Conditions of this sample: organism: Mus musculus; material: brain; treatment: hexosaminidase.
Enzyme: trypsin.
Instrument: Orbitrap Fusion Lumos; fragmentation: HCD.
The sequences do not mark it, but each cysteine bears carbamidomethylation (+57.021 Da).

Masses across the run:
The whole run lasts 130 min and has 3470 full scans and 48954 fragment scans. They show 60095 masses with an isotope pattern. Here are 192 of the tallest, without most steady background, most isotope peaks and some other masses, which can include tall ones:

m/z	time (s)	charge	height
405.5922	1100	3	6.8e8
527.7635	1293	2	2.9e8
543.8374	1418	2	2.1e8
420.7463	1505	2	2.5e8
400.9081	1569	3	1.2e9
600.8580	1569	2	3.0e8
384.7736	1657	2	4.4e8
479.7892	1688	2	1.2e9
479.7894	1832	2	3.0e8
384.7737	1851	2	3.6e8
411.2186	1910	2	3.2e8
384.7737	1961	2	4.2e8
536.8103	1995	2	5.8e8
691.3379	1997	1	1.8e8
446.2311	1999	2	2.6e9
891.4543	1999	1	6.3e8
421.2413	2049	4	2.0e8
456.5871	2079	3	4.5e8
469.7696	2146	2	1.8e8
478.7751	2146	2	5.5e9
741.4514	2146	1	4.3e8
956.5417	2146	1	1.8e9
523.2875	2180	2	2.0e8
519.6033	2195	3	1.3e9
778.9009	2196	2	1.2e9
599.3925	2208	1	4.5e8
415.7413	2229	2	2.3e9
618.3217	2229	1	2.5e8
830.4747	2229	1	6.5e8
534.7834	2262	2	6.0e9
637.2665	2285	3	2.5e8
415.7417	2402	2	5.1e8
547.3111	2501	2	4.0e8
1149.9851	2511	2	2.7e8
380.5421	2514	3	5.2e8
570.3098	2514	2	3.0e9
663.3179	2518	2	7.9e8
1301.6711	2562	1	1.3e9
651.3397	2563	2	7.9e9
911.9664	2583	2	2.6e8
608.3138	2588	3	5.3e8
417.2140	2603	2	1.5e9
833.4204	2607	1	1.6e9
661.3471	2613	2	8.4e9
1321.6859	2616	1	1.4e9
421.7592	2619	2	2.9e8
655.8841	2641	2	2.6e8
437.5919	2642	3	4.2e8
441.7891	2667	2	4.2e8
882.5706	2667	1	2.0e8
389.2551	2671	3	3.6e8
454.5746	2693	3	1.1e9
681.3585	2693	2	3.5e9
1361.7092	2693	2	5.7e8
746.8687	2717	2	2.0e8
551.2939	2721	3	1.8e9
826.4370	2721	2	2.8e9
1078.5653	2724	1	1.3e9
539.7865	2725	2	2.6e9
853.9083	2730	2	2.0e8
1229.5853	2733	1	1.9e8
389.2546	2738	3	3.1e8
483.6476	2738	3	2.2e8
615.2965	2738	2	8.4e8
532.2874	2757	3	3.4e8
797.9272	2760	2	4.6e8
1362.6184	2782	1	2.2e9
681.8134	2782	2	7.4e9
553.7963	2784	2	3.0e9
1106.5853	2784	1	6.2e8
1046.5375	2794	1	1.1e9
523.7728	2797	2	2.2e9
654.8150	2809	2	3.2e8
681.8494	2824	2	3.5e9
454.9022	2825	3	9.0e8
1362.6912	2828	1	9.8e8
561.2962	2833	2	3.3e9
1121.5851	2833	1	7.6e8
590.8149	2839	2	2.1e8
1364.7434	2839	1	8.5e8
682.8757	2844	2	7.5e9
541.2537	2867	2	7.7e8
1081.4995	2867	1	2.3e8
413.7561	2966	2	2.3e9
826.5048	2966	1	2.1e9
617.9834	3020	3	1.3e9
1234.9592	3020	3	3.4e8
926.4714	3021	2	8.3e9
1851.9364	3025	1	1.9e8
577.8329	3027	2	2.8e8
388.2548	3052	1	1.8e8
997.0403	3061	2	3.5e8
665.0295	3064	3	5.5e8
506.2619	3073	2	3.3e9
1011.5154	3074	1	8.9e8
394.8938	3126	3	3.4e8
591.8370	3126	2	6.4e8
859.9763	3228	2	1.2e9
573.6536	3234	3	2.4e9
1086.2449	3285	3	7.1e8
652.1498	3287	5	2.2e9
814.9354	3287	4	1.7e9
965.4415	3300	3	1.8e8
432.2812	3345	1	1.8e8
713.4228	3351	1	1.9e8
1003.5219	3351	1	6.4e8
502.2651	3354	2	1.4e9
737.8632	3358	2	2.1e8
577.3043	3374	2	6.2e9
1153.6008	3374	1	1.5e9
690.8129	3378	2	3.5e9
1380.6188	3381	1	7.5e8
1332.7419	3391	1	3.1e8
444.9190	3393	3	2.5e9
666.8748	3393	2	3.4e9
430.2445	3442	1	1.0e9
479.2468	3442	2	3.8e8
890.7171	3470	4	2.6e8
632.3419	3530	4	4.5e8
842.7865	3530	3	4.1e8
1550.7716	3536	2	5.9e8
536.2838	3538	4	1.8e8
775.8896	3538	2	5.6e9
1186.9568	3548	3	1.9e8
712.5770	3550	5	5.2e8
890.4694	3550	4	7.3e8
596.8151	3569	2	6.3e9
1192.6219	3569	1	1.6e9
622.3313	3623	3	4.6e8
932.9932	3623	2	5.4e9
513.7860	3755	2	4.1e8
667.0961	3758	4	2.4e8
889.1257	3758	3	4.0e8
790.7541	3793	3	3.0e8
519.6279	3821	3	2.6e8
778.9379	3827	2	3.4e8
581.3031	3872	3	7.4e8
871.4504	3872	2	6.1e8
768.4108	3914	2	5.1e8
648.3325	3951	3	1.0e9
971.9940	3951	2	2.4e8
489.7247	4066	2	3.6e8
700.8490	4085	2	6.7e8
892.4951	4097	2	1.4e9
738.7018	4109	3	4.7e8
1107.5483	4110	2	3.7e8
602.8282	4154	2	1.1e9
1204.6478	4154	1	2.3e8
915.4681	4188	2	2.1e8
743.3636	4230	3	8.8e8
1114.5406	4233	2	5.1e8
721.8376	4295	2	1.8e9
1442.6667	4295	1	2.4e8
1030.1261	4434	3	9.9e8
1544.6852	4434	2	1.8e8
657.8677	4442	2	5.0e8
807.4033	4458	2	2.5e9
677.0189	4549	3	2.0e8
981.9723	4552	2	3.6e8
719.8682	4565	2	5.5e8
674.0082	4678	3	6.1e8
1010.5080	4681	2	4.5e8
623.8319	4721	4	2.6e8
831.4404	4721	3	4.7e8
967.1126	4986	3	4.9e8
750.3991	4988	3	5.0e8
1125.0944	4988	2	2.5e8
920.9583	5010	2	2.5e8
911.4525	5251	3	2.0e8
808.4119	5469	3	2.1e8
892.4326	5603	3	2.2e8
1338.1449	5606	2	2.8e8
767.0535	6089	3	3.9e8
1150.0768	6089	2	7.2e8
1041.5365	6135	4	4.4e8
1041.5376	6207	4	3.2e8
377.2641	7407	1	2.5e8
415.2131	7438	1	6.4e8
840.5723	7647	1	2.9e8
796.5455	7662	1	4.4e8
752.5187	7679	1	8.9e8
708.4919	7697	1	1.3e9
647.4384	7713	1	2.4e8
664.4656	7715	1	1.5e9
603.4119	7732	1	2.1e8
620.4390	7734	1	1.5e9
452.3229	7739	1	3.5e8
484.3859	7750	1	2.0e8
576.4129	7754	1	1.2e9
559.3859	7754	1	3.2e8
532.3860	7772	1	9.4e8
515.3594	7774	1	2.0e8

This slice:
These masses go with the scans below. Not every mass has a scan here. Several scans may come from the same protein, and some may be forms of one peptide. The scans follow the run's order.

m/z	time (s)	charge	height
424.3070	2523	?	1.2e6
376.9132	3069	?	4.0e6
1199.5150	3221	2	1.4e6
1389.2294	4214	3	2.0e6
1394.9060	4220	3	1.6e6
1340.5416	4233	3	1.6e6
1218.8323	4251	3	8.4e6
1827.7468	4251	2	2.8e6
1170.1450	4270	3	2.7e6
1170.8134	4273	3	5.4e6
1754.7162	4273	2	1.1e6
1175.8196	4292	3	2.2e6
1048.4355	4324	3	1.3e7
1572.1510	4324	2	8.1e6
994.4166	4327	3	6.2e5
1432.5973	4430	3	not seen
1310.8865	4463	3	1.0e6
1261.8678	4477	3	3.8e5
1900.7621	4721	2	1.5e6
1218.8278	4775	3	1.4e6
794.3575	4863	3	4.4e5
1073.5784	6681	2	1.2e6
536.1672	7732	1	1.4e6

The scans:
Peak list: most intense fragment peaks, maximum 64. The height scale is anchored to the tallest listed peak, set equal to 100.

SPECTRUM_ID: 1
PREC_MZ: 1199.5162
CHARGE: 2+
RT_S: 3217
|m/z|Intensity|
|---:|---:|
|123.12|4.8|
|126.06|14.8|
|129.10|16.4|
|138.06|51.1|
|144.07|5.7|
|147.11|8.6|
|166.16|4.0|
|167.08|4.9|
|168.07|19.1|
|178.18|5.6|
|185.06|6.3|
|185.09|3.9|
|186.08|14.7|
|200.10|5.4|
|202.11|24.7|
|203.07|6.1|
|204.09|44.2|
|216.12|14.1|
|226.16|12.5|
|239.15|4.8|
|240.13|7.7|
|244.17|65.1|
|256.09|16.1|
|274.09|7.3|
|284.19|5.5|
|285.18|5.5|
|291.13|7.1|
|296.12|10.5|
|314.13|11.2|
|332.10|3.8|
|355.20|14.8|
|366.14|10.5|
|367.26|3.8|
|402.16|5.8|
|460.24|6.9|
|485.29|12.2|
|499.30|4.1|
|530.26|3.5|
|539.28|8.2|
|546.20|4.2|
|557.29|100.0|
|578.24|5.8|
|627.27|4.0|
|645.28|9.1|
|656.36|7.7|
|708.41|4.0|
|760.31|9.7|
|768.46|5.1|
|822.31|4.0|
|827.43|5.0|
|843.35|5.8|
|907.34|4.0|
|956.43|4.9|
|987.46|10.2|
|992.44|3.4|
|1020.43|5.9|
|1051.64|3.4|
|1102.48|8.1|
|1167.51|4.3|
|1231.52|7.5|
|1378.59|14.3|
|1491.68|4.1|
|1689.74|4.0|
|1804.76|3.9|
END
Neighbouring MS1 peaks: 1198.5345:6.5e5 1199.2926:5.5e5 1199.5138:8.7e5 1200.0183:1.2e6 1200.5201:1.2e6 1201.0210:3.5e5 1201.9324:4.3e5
Assigned peaks: 129.10 -> y_1-H2O; 147.11 -> y_1; 167.08 -> int. PS-H2O; 185.06 -> b_2-H2O; 185.09 -> int. PS; 200.10 -> int. AQ; 203.07 -> b_2; 226.16 -> y_2-H2O; 244.17 -> y_2; 256.09 -> b_3-H2O; 296.12 -> int. PSE-H2O; 314.13 -> int. PSE; 332.10 -> int. CGN; 355.20 -> y_3-H2O; 402.16 -> b_4; 460.24 -> y_4; 530.26 -> b_5; 539.28 -> y_5-H2O; 557.29 -> y_5; 627.27 -> b_6-H2O; 645.28 -> b_6; 656.36 -> y_6; 760.31 -> b_7; 827.43 -> y_8; 843.35 -> b_8-CH4SO; 907.34 -> b_8; 956.43 -> b_9-CH4SO; 987.46 -> y_9; 992.44 -> a_9; 1020.43 -> b_9; 1102.48 -> y_10; 1167.51 -> b_10; 1231.52 -> y_11; 1378.59 -> y_12; 1491.68 -> y_13; 1689.74 -> y_15-CH4SO; 1804.76 -> y_16-CH4SO
Proposed sequence: DSAQKDDM(ox)IFEDCGNVPSEPK, 99%
Source protein: Sodium/potassium-transporting ATPase subunit beta-1 (Atp1b1, P14094)

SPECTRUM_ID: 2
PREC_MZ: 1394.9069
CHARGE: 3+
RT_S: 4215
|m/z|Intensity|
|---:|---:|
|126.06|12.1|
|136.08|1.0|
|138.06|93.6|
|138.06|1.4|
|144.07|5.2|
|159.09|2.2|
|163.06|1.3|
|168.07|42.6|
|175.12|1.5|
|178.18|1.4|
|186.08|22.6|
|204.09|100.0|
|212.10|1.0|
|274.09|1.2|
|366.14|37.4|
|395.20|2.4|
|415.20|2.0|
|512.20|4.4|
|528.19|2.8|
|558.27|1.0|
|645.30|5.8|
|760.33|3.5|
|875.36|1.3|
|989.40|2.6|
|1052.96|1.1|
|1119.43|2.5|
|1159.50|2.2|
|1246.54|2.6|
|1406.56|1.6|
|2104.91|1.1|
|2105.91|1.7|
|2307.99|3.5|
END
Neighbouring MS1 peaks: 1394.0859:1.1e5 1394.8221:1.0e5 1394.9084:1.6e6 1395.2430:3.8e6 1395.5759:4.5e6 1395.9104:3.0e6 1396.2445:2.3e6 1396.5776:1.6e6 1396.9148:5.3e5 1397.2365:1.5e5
Assigned peaks: 136.08 -> Imm-Y; 138.06 -> HexNAc fragment; 144.07 -> HexNAc fragment; 159.09 -> Imm-W; 168.07 -> HexNAc-2H2O; 175.12 -> y_1; 186.08 -> HexNAc-H2O; 204.09 -> HexNAc; 366.14 -> HexHexNAc; 395.20 -> y_3; 415.20 -> b_3; 512.20 -> HexHexNAcFuc; 528.19 -> Hex2HexNAc; 558.27 -> y_4; 645.30 -> y_5; 760.33 -> y_6; 875.36 -> y_7; 989.40 -> y_8; 1052.96 -> Y0++; 1159.50 -> y_10; 1246.54 -> y_11; 1406.56 -> y_12; 2104.91 -> Y0; 2105.91 -> Y0 M+1; 2307.99 -> Y1
Proposed sequence: LDWLGNCSGLNDDSYGYR, glycosylated (about 2077 Da of glycan, composition uncertain), taking the precursor as the M+1 isotope peak, 90%
Source protein: Sodium/potassium-transporting ATPase subunit beta-1 (Atp1b1, P14094)

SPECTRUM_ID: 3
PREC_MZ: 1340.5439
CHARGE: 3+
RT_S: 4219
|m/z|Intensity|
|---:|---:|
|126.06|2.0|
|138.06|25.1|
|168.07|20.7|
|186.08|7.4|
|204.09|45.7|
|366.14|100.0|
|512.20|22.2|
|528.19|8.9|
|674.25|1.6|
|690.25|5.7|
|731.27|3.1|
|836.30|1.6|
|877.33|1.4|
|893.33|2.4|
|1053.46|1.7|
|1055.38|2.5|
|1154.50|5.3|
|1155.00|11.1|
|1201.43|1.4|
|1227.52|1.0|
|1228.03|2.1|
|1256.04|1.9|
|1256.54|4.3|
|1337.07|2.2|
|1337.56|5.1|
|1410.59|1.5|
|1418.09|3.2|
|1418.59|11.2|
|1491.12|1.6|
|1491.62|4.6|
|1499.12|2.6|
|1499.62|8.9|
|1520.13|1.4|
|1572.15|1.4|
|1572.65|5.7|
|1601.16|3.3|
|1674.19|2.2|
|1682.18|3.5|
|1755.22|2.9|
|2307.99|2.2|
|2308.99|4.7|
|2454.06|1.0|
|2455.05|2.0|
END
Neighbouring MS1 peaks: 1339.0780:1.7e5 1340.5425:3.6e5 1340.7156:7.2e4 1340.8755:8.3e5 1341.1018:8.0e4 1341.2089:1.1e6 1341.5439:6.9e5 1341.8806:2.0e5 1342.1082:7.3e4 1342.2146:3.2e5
Assigned peaks: nothing assigned
Proposed sequence: unknown

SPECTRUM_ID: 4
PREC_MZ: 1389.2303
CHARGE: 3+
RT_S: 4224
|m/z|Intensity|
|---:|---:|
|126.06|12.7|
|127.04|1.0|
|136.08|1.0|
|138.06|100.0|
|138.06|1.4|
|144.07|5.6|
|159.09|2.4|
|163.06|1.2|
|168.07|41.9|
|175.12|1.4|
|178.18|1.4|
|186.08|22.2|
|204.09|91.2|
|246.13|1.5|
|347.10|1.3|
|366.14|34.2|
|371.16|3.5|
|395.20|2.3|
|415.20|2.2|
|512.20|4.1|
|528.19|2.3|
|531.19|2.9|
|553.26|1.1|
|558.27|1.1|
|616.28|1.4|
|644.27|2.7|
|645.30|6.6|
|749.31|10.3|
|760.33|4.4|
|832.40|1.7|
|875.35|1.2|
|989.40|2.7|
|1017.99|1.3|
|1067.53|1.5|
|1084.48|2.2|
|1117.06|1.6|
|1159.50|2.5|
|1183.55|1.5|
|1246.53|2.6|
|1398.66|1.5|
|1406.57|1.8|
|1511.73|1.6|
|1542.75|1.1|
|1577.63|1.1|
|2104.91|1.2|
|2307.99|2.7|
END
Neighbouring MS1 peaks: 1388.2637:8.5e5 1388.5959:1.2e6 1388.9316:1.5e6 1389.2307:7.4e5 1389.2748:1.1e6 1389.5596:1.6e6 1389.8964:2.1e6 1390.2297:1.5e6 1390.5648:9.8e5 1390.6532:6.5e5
Assigned peaks: 136.08 -> Imm-Y; 138.06 -> HexNAc fragment; 144.07 -> HexNAc fragment; 159.09 -> Imm-W; 168.07 -> HexNAc-2H2O; 175.12 -> y_1; 186.08 -> HexNAc-H2O; 204.09 -> HexNAc; 366.14 -> HexHexNAc; 395.20 -> y_3; 415.20 -> b_3; 512.20 -> HexHexNAcFuc; 528.19 -> Hex2HexNAc; 558.27 -> y_4; 645.30 -> y_5; 760.33 -> y_6; 875.35 -> y_7; 989.40 -> y_8; 1159.50 -> y_10; 1246.53 -> y_11; 1406.57 -> y_12; 1577.63 -> y_14; 2104.91 -> Y0; 2307.99 -> Y1
Proposed sequence: LDWLGNCSGLNDDSYGYR carrying about 2061 Da of N-glycan of unsettled composition, 90%
Source protein: Sodium/potassium-transporting ATPase subunit beta-1 (Atp1b1, P14094)

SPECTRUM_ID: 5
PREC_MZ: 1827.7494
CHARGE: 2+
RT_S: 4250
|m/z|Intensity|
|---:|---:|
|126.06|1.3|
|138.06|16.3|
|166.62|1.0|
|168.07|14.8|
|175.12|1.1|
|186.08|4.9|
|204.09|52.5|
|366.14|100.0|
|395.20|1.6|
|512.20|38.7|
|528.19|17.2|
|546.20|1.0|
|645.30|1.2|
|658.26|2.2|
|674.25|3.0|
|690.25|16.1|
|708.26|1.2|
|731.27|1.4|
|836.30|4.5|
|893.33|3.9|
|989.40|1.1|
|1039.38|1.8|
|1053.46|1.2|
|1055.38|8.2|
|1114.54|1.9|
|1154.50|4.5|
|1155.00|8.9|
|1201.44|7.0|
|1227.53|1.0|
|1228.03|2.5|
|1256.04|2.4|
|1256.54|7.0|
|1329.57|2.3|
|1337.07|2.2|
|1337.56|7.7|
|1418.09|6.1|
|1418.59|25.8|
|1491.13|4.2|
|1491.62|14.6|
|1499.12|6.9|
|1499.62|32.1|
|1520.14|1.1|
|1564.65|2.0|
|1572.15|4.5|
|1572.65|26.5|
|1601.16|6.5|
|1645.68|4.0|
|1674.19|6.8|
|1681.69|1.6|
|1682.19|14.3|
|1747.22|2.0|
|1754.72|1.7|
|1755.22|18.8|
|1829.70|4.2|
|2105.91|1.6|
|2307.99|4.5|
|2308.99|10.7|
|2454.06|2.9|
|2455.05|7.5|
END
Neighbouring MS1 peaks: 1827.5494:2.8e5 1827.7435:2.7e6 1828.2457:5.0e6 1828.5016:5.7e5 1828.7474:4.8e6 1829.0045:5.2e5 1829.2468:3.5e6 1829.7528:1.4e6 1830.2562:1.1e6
Assigned peaks: 138.06 -> HexNAc fragment; 168.07 -> HexNAc-2H2O; 175.12 -> y_1; 186.08 -> HexNAc-H2O; 204.09 -> HexNAc; 366.14 -> HexHexNAc; 395.20 -> y_3; 512.20 -> HexHexNAcFuc; 528.19 -> Hex2HexNAc; 645.30 -> y_5; 989.40 -> y_8; 1154.50 -> Y1++; 1155.00 -> Y1++ M+1; 1227.53 -> Y1+Fuc++; 1228.03 -> Y1+Fuc++ M+1; 1256.04 -> Y2++; 1256.54 -> Y2++ M+1; 1337.07 -> Y3++; 1418.09 -> Y4++; 1499.12 -> Y5++; 2307.99 -> Y1; 2308.99 -> Y1 M+1; 2454.06 -> Y1+Fuc; 2455.05 -> Y1+Fuc M+1
Proposed sequence: LDWLGNCSGLNDDSYGYR, glycosylated (about 1550 Da of glycan, composition uncertain), 90%
Source protein: Sodium/potassium-transporting ATPase subunit beta-1 (Atp1b1, P14094)

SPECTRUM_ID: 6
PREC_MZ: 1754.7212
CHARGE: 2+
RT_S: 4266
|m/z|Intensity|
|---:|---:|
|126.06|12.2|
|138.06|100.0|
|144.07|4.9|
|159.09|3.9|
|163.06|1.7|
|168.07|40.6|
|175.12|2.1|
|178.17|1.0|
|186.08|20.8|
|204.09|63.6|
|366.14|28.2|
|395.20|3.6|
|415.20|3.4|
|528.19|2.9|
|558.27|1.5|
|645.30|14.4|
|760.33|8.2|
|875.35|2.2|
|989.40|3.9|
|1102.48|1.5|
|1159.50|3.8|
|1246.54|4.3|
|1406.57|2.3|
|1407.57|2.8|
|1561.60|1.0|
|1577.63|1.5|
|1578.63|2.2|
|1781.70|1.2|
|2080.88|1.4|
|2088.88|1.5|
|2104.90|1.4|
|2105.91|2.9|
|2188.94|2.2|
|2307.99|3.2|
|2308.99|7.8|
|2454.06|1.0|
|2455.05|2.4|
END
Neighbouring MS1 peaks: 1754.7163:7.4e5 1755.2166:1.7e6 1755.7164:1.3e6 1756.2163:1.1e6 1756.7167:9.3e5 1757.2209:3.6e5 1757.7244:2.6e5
Assigned peaks: 138.06 -> HexNAc fragment; 144.07 -> HexNAc fragment; 159.09 -> Imm-W; 168.07 -> HexNAc-2H2O; 175.12 -> y_1; 186.08 -> HexNAc-H2O; 204.09 -> HexNAc; 366.14 -> HexHexNAc; 395.20 -> y_3; 415.20 -> b_3; 528.19 -> Hex2HexNAc; 558.27 -> y_4; 645.30 -> y_5; 760.33 -> y_6; 875.35 -> y_7; 989.40 -> y_8; 1102.48 -> y_9; 1159.50 -> y_10; 1246.54 -> y_11; 1406.57 -> y_12; 1407.57 -> y_12 M+1; 1577.63 -> y_14; 1578.63 -> y_14 M+1; 2104.90 -> Y0; 2105.91 -> Y0 M+1; 2307.99 -> Y1; 2308.99 -> Y1 M+1; 2454.06 -> Y1+Fuc; 2455.05 -> Y1+Fuc M+1
Proposed sequence: LDWLGNCSGLNDDSYGYR plus an N-glycan near 1404 Da; its composition is open, 90%
Source protein: Sodium/potassium-transporting ATPase subunit beta-1 (Atp1b1, P14094)

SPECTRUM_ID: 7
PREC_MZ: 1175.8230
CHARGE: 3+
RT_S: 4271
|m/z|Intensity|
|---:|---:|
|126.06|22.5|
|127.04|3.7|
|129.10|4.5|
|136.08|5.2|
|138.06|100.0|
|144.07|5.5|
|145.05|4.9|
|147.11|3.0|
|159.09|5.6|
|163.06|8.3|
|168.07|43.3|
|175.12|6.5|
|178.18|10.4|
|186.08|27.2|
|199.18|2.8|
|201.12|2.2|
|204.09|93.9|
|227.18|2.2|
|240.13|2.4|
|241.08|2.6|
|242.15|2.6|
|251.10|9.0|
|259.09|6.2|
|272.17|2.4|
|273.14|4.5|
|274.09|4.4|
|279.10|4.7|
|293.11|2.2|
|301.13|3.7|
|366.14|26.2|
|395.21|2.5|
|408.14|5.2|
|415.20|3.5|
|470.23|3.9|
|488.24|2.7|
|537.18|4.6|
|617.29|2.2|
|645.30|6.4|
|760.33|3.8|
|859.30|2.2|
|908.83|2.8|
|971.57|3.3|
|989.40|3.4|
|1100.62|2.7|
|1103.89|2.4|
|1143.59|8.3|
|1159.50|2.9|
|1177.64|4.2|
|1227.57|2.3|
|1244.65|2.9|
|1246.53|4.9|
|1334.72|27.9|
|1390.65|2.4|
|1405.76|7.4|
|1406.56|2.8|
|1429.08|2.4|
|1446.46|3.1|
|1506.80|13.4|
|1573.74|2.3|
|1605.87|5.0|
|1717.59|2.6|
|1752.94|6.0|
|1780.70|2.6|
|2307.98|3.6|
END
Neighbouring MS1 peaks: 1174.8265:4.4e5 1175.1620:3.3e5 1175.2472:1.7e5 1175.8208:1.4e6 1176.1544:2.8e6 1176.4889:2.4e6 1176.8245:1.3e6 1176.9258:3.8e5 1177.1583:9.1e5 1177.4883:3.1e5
Assigned peaks: nothing assigned
Proposed sequence: unknown

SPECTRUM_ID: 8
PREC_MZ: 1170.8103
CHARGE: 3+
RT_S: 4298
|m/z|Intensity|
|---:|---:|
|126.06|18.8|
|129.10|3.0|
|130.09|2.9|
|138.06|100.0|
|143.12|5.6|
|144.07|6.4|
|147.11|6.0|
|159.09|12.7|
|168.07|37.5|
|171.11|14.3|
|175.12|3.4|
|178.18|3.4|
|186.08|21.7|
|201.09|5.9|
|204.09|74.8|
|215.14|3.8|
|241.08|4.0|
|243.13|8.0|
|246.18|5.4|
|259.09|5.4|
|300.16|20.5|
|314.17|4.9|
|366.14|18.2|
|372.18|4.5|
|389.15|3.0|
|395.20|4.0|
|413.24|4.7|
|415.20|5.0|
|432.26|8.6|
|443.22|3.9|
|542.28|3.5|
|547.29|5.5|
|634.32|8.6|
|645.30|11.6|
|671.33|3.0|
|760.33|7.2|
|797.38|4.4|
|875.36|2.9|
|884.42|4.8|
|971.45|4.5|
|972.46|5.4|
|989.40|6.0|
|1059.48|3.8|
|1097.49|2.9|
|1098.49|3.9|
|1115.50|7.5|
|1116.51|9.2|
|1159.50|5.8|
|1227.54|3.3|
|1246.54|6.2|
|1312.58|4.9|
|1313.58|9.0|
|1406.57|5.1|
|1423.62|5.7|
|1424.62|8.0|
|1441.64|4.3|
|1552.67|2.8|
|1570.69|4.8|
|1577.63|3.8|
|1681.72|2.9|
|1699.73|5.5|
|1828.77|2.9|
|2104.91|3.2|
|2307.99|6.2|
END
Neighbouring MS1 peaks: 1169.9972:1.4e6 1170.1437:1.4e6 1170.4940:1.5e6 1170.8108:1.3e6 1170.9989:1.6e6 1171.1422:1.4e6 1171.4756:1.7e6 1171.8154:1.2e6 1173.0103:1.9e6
Assigned peaks: 138.06 -> HexNAc fragment; 143.12 -> int. LG-CO; 144.07 -> HexNAc fragment; 159.09 -> Imm-W; 168.07 -> HexNAc-2H2O; 171.11 -> int. LG; 175.12 -> y_1; 186.08 -> HexNAc-H2O; 204.09 -> HexNAc; 366.14 -> HexHexNAc; 395.20 -> y_3; 415.20 -> b_3; 645.30 -> y_5; 760.33 -> y_6; 875.36 -> y_7; 989.40 -> y_8; 1116.51 -> b_10; 1159.50 -> y_10; 1246.54 -> y_11; 1406.57 -> y_12; 1577.63 -> y_14; 2104.91 -> Y0; 2307.99 -> Y1
Proposed sequence: LDWLGN(HexNAc3Hex4Fuc1)CSGLNDDSYGYR with an M+2 precursor, 90%
Source protein: Sodium/potassium-transporting ATPase subunit beta-1 (Atp1b1, P14094)

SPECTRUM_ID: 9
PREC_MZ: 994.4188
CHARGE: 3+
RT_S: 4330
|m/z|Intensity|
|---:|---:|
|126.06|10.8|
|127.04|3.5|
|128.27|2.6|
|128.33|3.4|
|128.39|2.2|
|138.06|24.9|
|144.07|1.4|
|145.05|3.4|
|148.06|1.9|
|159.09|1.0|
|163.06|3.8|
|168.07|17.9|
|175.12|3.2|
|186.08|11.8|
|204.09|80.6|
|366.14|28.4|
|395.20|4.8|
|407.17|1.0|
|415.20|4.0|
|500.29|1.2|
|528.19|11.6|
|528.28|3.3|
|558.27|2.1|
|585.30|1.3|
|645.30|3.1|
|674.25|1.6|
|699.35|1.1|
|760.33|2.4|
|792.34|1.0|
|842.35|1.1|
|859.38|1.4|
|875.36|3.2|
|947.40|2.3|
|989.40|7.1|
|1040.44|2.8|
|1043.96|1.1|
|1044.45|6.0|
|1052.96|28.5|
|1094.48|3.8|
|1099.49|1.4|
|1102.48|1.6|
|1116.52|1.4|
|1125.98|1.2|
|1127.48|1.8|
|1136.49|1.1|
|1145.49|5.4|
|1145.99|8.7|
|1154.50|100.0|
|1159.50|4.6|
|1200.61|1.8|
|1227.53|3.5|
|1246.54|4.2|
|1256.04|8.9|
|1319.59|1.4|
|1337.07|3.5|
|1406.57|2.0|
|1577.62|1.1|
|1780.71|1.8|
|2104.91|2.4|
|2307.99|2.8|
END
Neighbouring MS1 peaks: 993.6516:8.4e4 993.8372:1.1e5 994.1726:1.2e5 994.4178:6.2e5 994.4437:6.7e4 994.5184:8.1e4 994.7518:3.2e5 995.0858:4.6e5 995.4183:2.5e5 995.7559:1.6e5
Assigned peaks: 138.06 -> HexNAc fragment; 144.07 -> HexNAc fragment; 159.09 -> Imm-W; 168.07 -> HexNAc-2H2O; 175.12 -> y_1; 186.08 -> HexNAc-H2O; 204.09 -> HexNAc; 366.14 -> HexHexNAc; 395.20 -> y_3; 415.20 -> b_3; 500.29 -> a_4; 528.19 -> Hex2HexNAc; 528.28 -> b_4; 558.27 -> y_4; 585.30 -> b_5; 645.30 -> y_5; 699.35 -> b_6; 760.33 -> y_6; 842.35 -> b_7-NH3; 859.38 -> b_7; 875.36 -> y_7; 989.40 -> y_8; 1052.96 -> Y0++; 1099.49 -> b_10-NH3; 1102.48 -> y_9; 1116.52 -> b_10; 1154.50 -> Y1++; 1159.50 -> y_10; 1227.53 -> Y1+Fuc++; 1246.54 -> y_11; 1256.04 -> Y2++; 1337.07 -> Y3++; 1406.57 -> y_12; 1577.62 -> y_14; 2104.91 -> Y0; 2307.99 -> Y1
Proposed sequence: LDWLGN(HexNAc2Hex2Fuc1)CSGLNDDSYGYR, 90%
Source protein: Sodium/potassium-transporting ATPase subunit beta-1 (Atp1b1, P14094)

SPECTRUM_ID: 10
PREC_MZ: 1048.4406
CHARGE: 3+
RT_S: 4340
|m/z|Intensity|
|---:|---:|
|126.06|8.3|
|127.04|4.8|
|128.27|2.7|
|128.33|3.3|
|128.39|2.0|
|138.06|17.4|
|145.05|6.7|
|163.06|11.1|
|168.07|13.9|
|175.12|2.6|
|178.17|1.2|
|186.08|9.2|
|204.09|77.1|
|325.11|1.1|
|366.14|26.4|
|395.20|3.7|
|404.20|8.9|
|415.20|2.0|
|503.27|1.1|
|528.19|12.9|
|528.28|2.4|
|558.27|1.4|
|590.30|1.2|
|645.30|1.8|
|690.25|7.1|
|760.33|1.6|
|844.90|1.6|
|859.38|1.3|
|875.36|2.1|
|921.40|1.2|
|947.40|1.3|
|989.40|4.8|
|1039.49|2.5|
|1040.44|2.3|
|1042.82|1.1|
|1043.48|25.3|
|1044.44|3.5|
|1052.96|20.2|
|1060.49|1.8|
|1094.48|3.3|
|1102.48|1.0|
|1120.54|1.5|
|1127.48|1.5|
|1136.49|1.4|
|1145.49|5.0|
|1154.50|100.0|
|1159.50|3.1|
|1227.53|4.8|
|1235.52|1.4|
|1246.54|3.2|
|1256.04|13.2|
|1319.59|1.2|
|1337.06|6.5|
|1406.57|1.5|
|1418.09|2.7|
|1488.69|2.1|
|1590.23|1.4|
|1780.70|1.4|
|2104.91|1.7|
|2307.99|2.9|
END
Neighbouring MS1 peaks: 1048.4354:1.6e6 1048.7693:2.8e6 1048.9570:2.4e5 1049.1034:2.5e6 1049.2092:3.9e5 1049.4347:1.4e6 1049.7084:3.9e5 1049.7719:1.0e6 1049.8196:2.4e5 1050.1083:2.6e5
Assigned peaks: 138.06 -> HexNAc fragment; 168.07 -> HexNAc-2H2O; 175.12 -> y_1; 186.08 -> HexNAc-H2O; 204.09 -> HexNAc; 366.14 -> HexHexNAc; 395.20 -> y_3; 415.20 -> b_3; 528.19 -> Hex2HexNAc; 528.28 -> b_4; 558.27 -> y_4; 645.30 -> y_5; 760.33 -> y_6; 859.38 -> b_7; 875.36 -> y_7; 989.40 -> y_8; 1052.96 -> Y0++; 1102.48 -> y_9; 1154.50 -> Y1++; 1159.50 -> y_10; 1227.53 -> Y1+Fuc++; 1246.54 -> y_11; 1256.04 -> Y2++; 1337.06 -> Y3++; 1406.57 -> y_12; 1418.09 -> Y4++; 2104.91 -> Y0; 2307.99 -> Y1
Proposed sequence: LDWLGNCSGLNDDSYGYR carrying about 1038 Da of N-glycan of unsettled composition, 90%
Source protein: Sodium/potassium-transporting ATPase subunit beta-1 (Atp1b1, P14094)

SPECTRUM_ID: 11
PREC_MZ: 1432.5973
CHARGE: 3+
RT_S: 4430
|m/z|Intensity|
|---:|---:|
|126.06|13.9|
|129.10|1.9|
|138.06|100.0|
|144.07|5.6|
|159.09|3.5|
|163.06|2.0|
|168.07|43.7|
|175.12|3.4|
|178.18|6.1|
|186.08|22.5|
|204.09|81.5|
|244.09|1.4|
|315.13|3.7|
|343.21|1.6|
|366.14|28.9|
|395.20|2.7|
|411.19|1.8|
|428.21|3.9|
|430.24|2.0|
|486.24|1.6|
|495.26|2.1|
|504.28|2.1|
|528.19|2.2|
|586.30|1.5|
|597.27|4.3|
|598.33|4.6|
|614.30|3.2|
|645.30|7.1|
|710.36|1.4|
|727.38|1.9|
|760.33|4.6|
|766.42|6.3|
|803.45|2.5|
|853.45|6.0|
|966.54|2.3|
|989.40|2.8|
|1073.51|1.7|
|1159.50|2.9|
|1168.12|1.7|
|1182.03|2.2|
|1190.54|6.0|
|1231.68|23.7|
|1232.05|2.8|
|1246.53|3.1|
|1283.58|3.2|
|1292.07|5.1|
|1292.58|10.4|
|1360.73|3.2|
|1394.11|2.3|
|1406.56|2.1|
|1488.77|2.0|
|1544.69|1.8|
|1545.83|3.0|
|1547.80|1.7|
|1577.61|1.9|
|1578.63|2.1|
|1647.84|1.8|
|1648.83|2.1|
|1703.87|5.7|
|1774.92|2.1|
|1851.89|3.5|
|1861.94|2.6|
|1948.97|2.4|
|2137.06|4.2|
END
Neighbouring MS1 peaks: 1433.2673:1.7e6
Assigned peaks: 138.06 -> HexNAc fragment; 144.07 -> HexNAc fragment; 159.09 -> Imm-W; 168.07 -> HexNAc-2H2O; 175.12 -> y_1; 186.08 -> HexNAc-H2O; 204.09 -> HexNAc; 366.14 -> HexHexNAc; 395.20 -> y_3; 504.28 -> b_4; 528.19 -> Hex2HexNAc; 645.30 -> y_5; 760.33 -> y_6; 803.45 -> b_6; 989.40 -> y_8; 1159.50 -> y_10; 1190.54 -> Y0++; 1246.53 -> y_11; 1292.07 -> Y1++; 1292.58 -> Y1++ M+1; 1406.56 -> y_12
Proposed sequence: FKLDWLGNCSGLNDDSYGYR, glycosylated (about 1915 Da of glycan, composition uncertain), taking the precursor as the M+1 isotope peak, 90%
Source protein: Sodium/potassium-transporting ATPase subunit beta-1 (Atp1b1, P14094)

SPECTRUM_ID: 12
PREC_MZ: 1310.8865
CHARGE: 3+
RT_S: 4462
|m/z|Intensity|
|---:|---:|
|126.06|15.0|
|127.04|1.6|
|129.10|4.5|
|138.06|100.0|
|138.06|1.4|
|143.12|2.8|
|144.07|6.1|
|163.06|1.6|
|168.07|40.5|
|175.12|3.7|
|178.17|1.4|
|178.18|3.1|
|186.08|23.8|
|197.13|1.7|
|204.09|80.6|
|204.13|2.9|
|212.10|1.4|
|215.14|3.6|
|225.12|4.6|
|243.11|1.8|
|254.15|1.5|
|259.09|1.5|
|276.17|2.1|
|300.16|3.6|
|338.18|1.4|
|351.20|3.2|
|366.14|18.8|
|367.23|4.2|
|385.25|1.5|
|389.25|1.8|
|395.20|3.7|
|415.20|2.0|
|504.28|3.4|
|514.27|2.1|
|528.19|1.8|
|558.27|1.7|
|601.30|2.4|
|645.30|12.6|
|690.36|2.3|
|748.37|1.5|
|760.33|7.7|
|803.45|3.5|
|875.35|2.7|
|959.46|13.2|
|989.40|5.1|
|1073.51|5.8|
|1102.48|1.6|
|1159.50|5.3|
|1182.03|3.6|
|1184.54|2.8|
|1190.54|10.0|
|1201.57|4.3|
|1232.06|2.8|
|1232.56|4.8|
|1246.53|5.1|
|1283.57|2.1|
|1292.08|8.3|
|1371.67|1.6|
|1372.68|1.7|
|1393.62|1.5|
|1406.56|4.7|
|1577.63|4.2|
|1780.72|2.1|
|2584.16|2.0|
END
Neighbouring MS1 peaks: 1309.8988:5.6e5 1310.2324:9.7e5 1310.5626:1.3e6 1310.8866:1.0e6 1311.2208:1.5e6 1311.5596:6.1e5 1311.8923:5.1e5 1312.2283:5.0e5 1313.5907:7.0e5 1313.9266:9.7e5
Assigned peaks: 138.06 -> HexNAc fragment; 144.07 -> HexNAc fragment; 168.07 -> HexNAc-2H2O; 175.12 -> y_1; 186.08 -> HexNAc-H2O; 204.09 -> HexNAc; 276.17 -> b_2; 338.18 -> y_2; 366.14 -> HexHexNAc; 389.25 -> b_3; 395.20 -> y_3; 415.20 -> int. LDW; 504.28 -> b_4; 528.19 -> Hex2HexNAc; 558.27 -> y_4; 645.30 -> y_5; 690.36 -> b_5; 760.33 -> y_6; 803.45 -> b_6; 875.35 -> y_7; 989.40 -> y_8; 1102.48 -> y_9; 1159.50 -> y_10; 1190.54 -> Y0++; 1246.53 -> y_11; 1292.08 -> Y1++; 1393.62 -> Y2++; 1406.56 -> y_12; 1577.63 -> y_14
Proposed sequence: FKLDWLGNCSGLNDDSYGYR, glycosylated (about 1550 Da of glycan, composition uncertain), taking the precursor as the M+1 isotope peak, 90%
Source protein: Sodium/potassium-transporting ATPase subunit beta-1 (Atp1b1, P14094)

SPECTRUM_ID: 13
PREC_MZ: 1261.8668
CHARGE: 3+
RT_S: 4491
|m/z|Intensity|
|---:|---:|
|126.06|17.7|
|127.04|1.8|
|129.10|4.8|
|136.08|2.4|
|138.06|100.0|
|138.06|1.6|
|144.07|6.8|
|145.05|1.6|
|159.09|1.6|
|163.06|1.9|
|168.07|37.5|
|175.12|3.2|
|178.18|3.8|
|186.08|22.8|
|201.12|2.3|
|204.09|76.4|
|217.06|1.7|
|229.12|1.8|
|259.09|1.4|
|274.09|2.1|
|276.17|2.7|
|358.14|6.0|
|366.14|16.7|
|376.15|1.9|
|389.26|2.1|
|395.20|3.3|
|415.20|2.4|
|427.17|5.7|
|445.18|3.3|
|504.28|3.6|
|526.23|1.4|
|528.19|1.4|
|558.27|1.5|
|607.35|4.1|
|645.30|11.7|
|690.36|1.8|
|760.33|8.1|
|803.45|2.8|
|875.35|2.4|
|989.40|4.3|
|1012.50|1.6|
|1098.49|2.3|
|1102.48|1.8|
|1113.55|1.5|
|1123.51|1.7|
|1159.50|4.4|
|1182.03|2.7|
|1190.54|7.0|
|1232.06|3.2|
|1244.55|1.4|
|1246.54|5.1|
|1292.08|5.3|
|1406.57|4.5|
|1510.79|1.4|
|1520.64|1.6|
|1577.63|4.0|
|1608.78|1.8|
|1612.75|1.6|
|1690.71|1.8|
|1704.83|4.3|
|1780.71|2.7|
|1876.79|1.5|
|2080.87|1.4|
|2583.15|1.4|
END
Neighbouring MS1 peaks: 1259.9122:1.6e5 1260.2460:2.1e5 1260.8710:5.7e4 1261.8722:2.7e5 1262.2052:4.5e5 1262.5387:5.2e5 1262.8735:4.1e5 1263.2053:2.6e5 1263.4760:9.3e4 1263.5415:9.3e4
Assigned peaks: 136.08 -> Imm-Y; 138.06 -> HexNAc fragment; 144.07 -> HexNAc fragment; 159.09 -> Imm-W; 168.07 -> HexNAc-2H2O; 175.12 -> y_1; 186.08 -> HexNAc-H2O; 201.12 -> int. LD-CO; 204.09 -> HexNAc; 229.12 -> int. LD; 276.17 -> b_2; 366.14 -> HexHexNAc; 389.26 -> b_3; 395.20 -> y_3; 415.20 -> int. LDW; 504.28 -> b_4; 528.19 -> Hex2HexNAc; 558.27 -> y_4; 645.30 -> y_5; 690.36 -> b_5; 760.33 -> y_6; 803.45 -> b_6; 875.35 -> y_7; 989.40 -> y_8; 1102.48 -> y_9; 1159.50 -> y_10; 1190.54 -> Y0++; 1246.54 -> y_11; 1292.08 -> Y1++; 1406.57 -> y_12; 1577.63 -> y_14; 1690.71 -> y_15; 1876.79 -> y_16; 2583.15 -> Y1
Proposed sequence: FKLDWLGN(HexNAc3Hex4Fuc1)CSGLNDDSYGYR, 90%
Source protein: Sodium/potassium-transporting ATPase subunit beta-1 (Atp1b1, P14094)

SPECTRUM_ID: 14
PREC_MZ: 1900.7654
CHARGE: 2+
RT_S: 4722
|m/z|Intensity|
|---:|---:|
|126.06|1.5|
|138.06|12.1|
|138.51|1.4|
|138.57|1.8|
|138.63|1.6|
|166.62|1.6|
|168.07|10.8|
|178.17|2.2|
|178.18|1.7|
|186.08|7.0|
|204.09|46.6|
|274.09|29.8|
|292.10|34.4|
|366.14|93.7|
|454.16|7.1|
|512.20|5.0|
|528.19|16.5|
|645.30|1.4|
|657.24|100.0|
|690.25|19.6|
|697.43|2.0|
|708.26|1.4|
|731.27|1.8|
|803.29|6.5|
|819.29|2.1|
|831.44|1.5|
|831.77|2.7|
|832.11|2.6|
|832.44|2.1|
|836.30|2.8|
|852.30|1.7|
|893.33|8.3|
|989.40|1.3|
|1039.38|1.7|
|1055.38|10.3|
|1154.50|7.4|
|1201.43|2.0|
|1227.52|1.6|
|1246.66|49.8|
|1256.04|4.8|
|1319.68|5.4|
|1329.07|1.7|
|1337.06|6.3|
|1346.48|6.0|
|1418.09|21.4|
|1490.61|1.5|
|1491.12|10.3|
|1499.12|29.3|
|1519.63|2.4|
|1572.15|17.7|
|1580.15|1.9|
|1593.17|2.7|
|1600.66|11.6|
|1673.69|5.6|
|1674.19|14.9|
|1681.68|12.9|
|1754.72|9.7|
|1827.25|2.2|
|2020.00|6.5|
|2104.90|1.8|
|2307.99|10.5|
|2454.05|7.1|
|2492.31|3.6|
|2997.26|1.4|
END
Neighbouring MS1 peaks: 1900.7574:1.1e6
Assigned peaks: nothing assigned
Proposed sequence: no reliable match

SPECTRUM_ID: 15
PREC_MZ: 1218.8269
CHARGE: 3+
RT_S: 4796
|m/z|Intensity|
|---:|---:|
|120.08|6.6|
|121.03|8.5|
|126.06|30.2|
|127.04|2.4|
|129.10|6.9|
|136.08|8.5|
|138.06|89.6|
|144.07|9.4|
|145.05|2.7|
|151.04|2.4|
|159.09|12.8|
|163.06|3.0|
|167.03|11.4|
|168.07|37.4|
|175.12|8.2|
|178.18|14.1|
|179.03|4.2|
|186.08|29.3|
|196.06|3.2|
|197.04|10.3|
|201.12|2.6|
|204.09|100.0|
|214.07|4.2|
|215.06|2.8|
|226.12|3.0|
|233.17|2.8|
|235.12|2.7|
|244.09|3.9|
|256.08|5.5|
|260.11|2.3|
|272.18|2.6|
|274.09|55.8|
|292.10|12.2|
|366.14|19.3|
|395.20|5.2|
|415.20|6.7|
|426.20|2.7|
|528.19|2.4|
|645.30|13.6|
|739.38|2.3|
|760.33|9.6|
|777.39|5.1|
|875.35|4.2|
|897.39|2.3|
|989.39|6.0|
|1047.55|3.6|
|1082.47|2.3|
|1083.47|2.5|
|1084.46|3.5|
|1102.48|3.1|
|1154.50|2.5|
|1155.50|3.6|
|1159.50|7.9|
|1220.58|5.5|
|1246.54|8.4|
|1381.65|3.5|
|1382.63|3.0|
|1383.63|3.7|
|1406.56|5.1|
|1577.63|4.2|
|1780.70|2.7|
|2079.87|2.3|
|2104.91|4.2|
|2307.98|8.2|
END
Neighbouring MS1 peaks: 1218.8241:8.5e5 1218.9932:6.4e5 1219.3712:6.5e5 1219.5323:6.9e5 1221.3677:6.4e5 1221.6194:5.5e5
Assigned peaks: 136.08 -> Imm-Y; 138.06 -> HexNAc fragment; 144.07 -> HexNAc fragment; 159.09 -> Imm-W; 168.07 -> HexNAc-2H2O; 175.12 -> y_1; 186.08 -> HexNAc-H2O; 201.12 -> a_2; 204.09 -> HexNAc; 274.09 -> NeuAc-H2O; 292.10 -> NeuAc; 366.14 -> HexHexNAc; 395.20 -> y_3; 415.20 -> b_3; 528.19 -> Hex2HexNAc; 645.30 -> y_5; 760.33 -> y_6; 875.35 -> y_7; 989.39 -> y_8; 1084.46 -> y_9-H2O; 1102.48 -> y_9; 1154.50 -> Y1++; 1159.50 -> y_10; 1246.54 -> y_11; 1406.56 -> y_12; 1577.63 -> y_14; 2104.91 -> Y0; 2307.98 -> Y1
Proposed sequence: LDWLGN(HexNAc3Hex4NeuAc1)CSGLNDDSYGYR with an M+1 precursor, 90%
Source protein: Sodium/potassium-transporting ATPase subunit beta-1 (Atp1b1, P14094)

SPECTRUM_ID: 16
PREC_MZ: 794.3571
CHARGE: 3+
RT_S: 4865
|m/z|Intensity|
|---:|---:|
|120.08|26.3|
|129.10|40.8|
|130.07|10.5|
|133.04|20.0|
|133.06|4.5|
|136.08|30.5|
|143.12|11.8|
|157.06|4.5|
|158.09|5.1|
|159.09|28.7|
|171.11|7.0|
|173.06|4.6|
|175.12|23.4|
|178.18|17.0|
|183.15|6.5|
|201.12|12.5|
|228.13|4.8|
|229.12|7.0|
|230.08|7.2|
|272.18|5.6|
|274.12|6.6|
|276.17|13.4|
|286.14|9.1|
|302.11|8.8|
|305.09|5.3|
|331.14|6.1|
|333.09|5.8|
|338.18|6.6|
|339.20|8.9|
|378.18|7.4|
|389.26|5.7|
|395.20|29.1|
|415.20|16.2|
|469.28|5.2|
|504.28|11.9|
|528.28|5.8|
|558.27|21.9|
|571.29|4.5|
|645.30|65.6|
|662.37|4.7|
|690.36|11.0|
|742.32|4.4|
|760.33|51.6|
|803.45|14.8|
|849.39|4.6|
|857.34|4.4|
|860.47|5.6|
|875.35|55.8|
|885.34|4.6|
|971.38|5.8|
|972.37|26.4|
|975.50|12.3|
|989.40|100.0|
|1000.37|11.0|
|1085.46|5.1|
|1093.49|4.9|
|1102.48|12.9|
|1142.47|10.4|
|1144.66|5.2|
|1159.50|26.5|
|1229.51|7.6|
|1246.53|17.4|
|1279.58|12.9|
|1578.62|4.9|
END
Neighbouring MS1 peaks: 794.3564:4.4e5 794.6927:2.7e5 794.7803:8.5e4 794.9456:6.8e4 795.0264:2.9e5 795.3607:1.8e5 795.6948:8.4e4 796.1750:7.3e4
Assigned peaks: 120.08 -> Imm-F; 133.04 -> Imm-C(cam); 136.08 -> Imm-Y; 143.12 -> int. LG-CO; 158.09 -> y_1-NH3; 159.09 -> Imm-W; 171.11 -> int. LG; 173.06 -> int. GN(deam); 175.12 -> y_1; 201.12 -> int. LD-CO; 228.13 -> int. LN; 229.12 -> int. LD; 230.08 -> int. ND; 274.12 -> int. DW-CO; 276.17 -> b_2; 286.14 -> int. LGN(deam); 302.11 -> int. DW; 305.09 -> int. CSG; 333.09 -> int. GN(deam)C; 338.18 -> y_2; 378.18 -> y_3-NH3; 389.26 -> b_3; 395.20 -> y_3; 415.20 -> int. LDW; 504.28 -> b_4; 528.28 -> int. LDWL; 558.27 -> y_4; 645.30 -> y_5; 662.37 -> a_5; 690.36 -> b_5; 742.32 -> y_6-H2O; 760.33 -> y_6; 803.45 -> b_6; 857.34 -> y_7-H2O; 860.47 -> b_7; 875.35 -> y_7; 971.38 -> y_8-H2O; 972.37 -> y_8-NH3; 975.50 -> b_8; 989.40 -> y_8; 1085.46 -> y_9-NH3; 1102.48 -> y_9; 1142.47 -> y_10-NH3; 1159.50 -> y_10; 1229.51 -> y_11-NH3; 1246.53 -> y_11; 1279.58 -> b_11; 1578.62 -> y_14
Proposed sequence: FKLDWLGN(deam)CSGLNDDSYGYR, 98%
Source protein: Sodium/potassium-transporting ATPase subunit beta-1 (Atp1b1, P14094)

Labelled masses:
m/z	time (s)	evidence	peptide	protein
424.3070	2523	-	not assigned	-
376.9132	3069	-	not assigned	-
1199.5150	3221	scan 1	DSAQKDDM(ox)IFEDCGNVPSEPK	Atp1b1
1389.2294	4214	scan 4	LDWLGNCSGLNDDSYGYR with an N-glycan of about 2061 Da, composition not settled	Atp1b1
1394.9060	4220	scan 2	LDWLGNCSGLNDDSYGYR with an N-glycan of about 2077 Da, composition not settled, taking the precursor as the M+1 isotope peak	Atp1b1
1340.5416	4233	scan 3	not assigned	-
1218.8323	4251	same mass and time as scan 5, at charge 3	LDWLGNCSGLNDDSYGYR, glycosylated (about 1550 Da of glycan, composition uncertain)	Atp1b1
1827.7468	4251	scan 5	LDWLGNCSGLNDDSYGYR, glycosylated (about 1550 Da of glycan, composition uncertain)	Atp1b1
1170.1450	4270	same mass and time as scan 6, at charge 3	LDWLGNCSGLNDDSYGYR plus an N-glycan near 1404 Da; its composition is open	Atp1b1
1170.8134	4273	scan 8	LDWLGN(HexNAc3Hex4Fuc1)CSGLNDDSYGYR with an M+2 precursor	Atp1b1
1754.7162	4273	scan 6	LDWLGNCSGLNDDSYGYR with an N-glycan of about 1404 Da, composition not settled	Atp1b1
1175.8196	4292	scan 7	not assigned	-
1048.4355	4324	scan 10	LDWLGNCSGLNDDSYGYR carrying about 1038 Da of N-glycan of unsettled composition	Atp1b1
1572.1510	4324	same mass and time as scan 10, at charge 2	LDWLGNCSGLNDDSYGYR with an N-glycan of about 1038 Da, composition not settled	Atp1b1
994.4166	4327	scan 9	LDWLGN(HexNAc2Hex2Fuc1)CSGLNDDSYGYR	Atp1b1
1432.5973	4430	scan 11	FKLDWLGNCSGLNDDSYGYR, glycosylated (about 1915 Da of glycan, composition uncertain), taking the precursor as the M+1 isotope peak	Atp1b1
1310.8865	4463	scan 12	FKLDWLGNCSGLNDDSYGYR plus an N-glycan near 1550 Da; its composition is open, taking the precursor as the M+1 isotope peak	Atp1b1
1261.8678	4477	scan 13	FKLDWLGN(HexNAc3Hex4Fuc1)CSGLNDDSYGYR	Atp1b1
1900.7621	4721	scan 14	not assigned	-
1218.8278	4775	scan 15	LDWLGN(HexNAc3Hex4NeuAc1)CSGLNDDSYGYR with an M+1 precursor	Atp1b1
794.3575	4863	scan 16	FKLDWLGN(deam)CSGLNDDSYGYR	Atp1b1
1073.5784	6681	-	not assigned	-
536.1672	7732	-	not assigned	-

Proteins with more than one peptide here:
- Scans 1, 2, 4, 5, 6, 8, 9, 10, 11, 12, 13, 15 and 16: 3 peptides of Sodium/potassium-transporting ATPase subunit beta-1 (Atp1b1, P14094). These scans cover residues 114-134 and 151-170 of its 304 residues.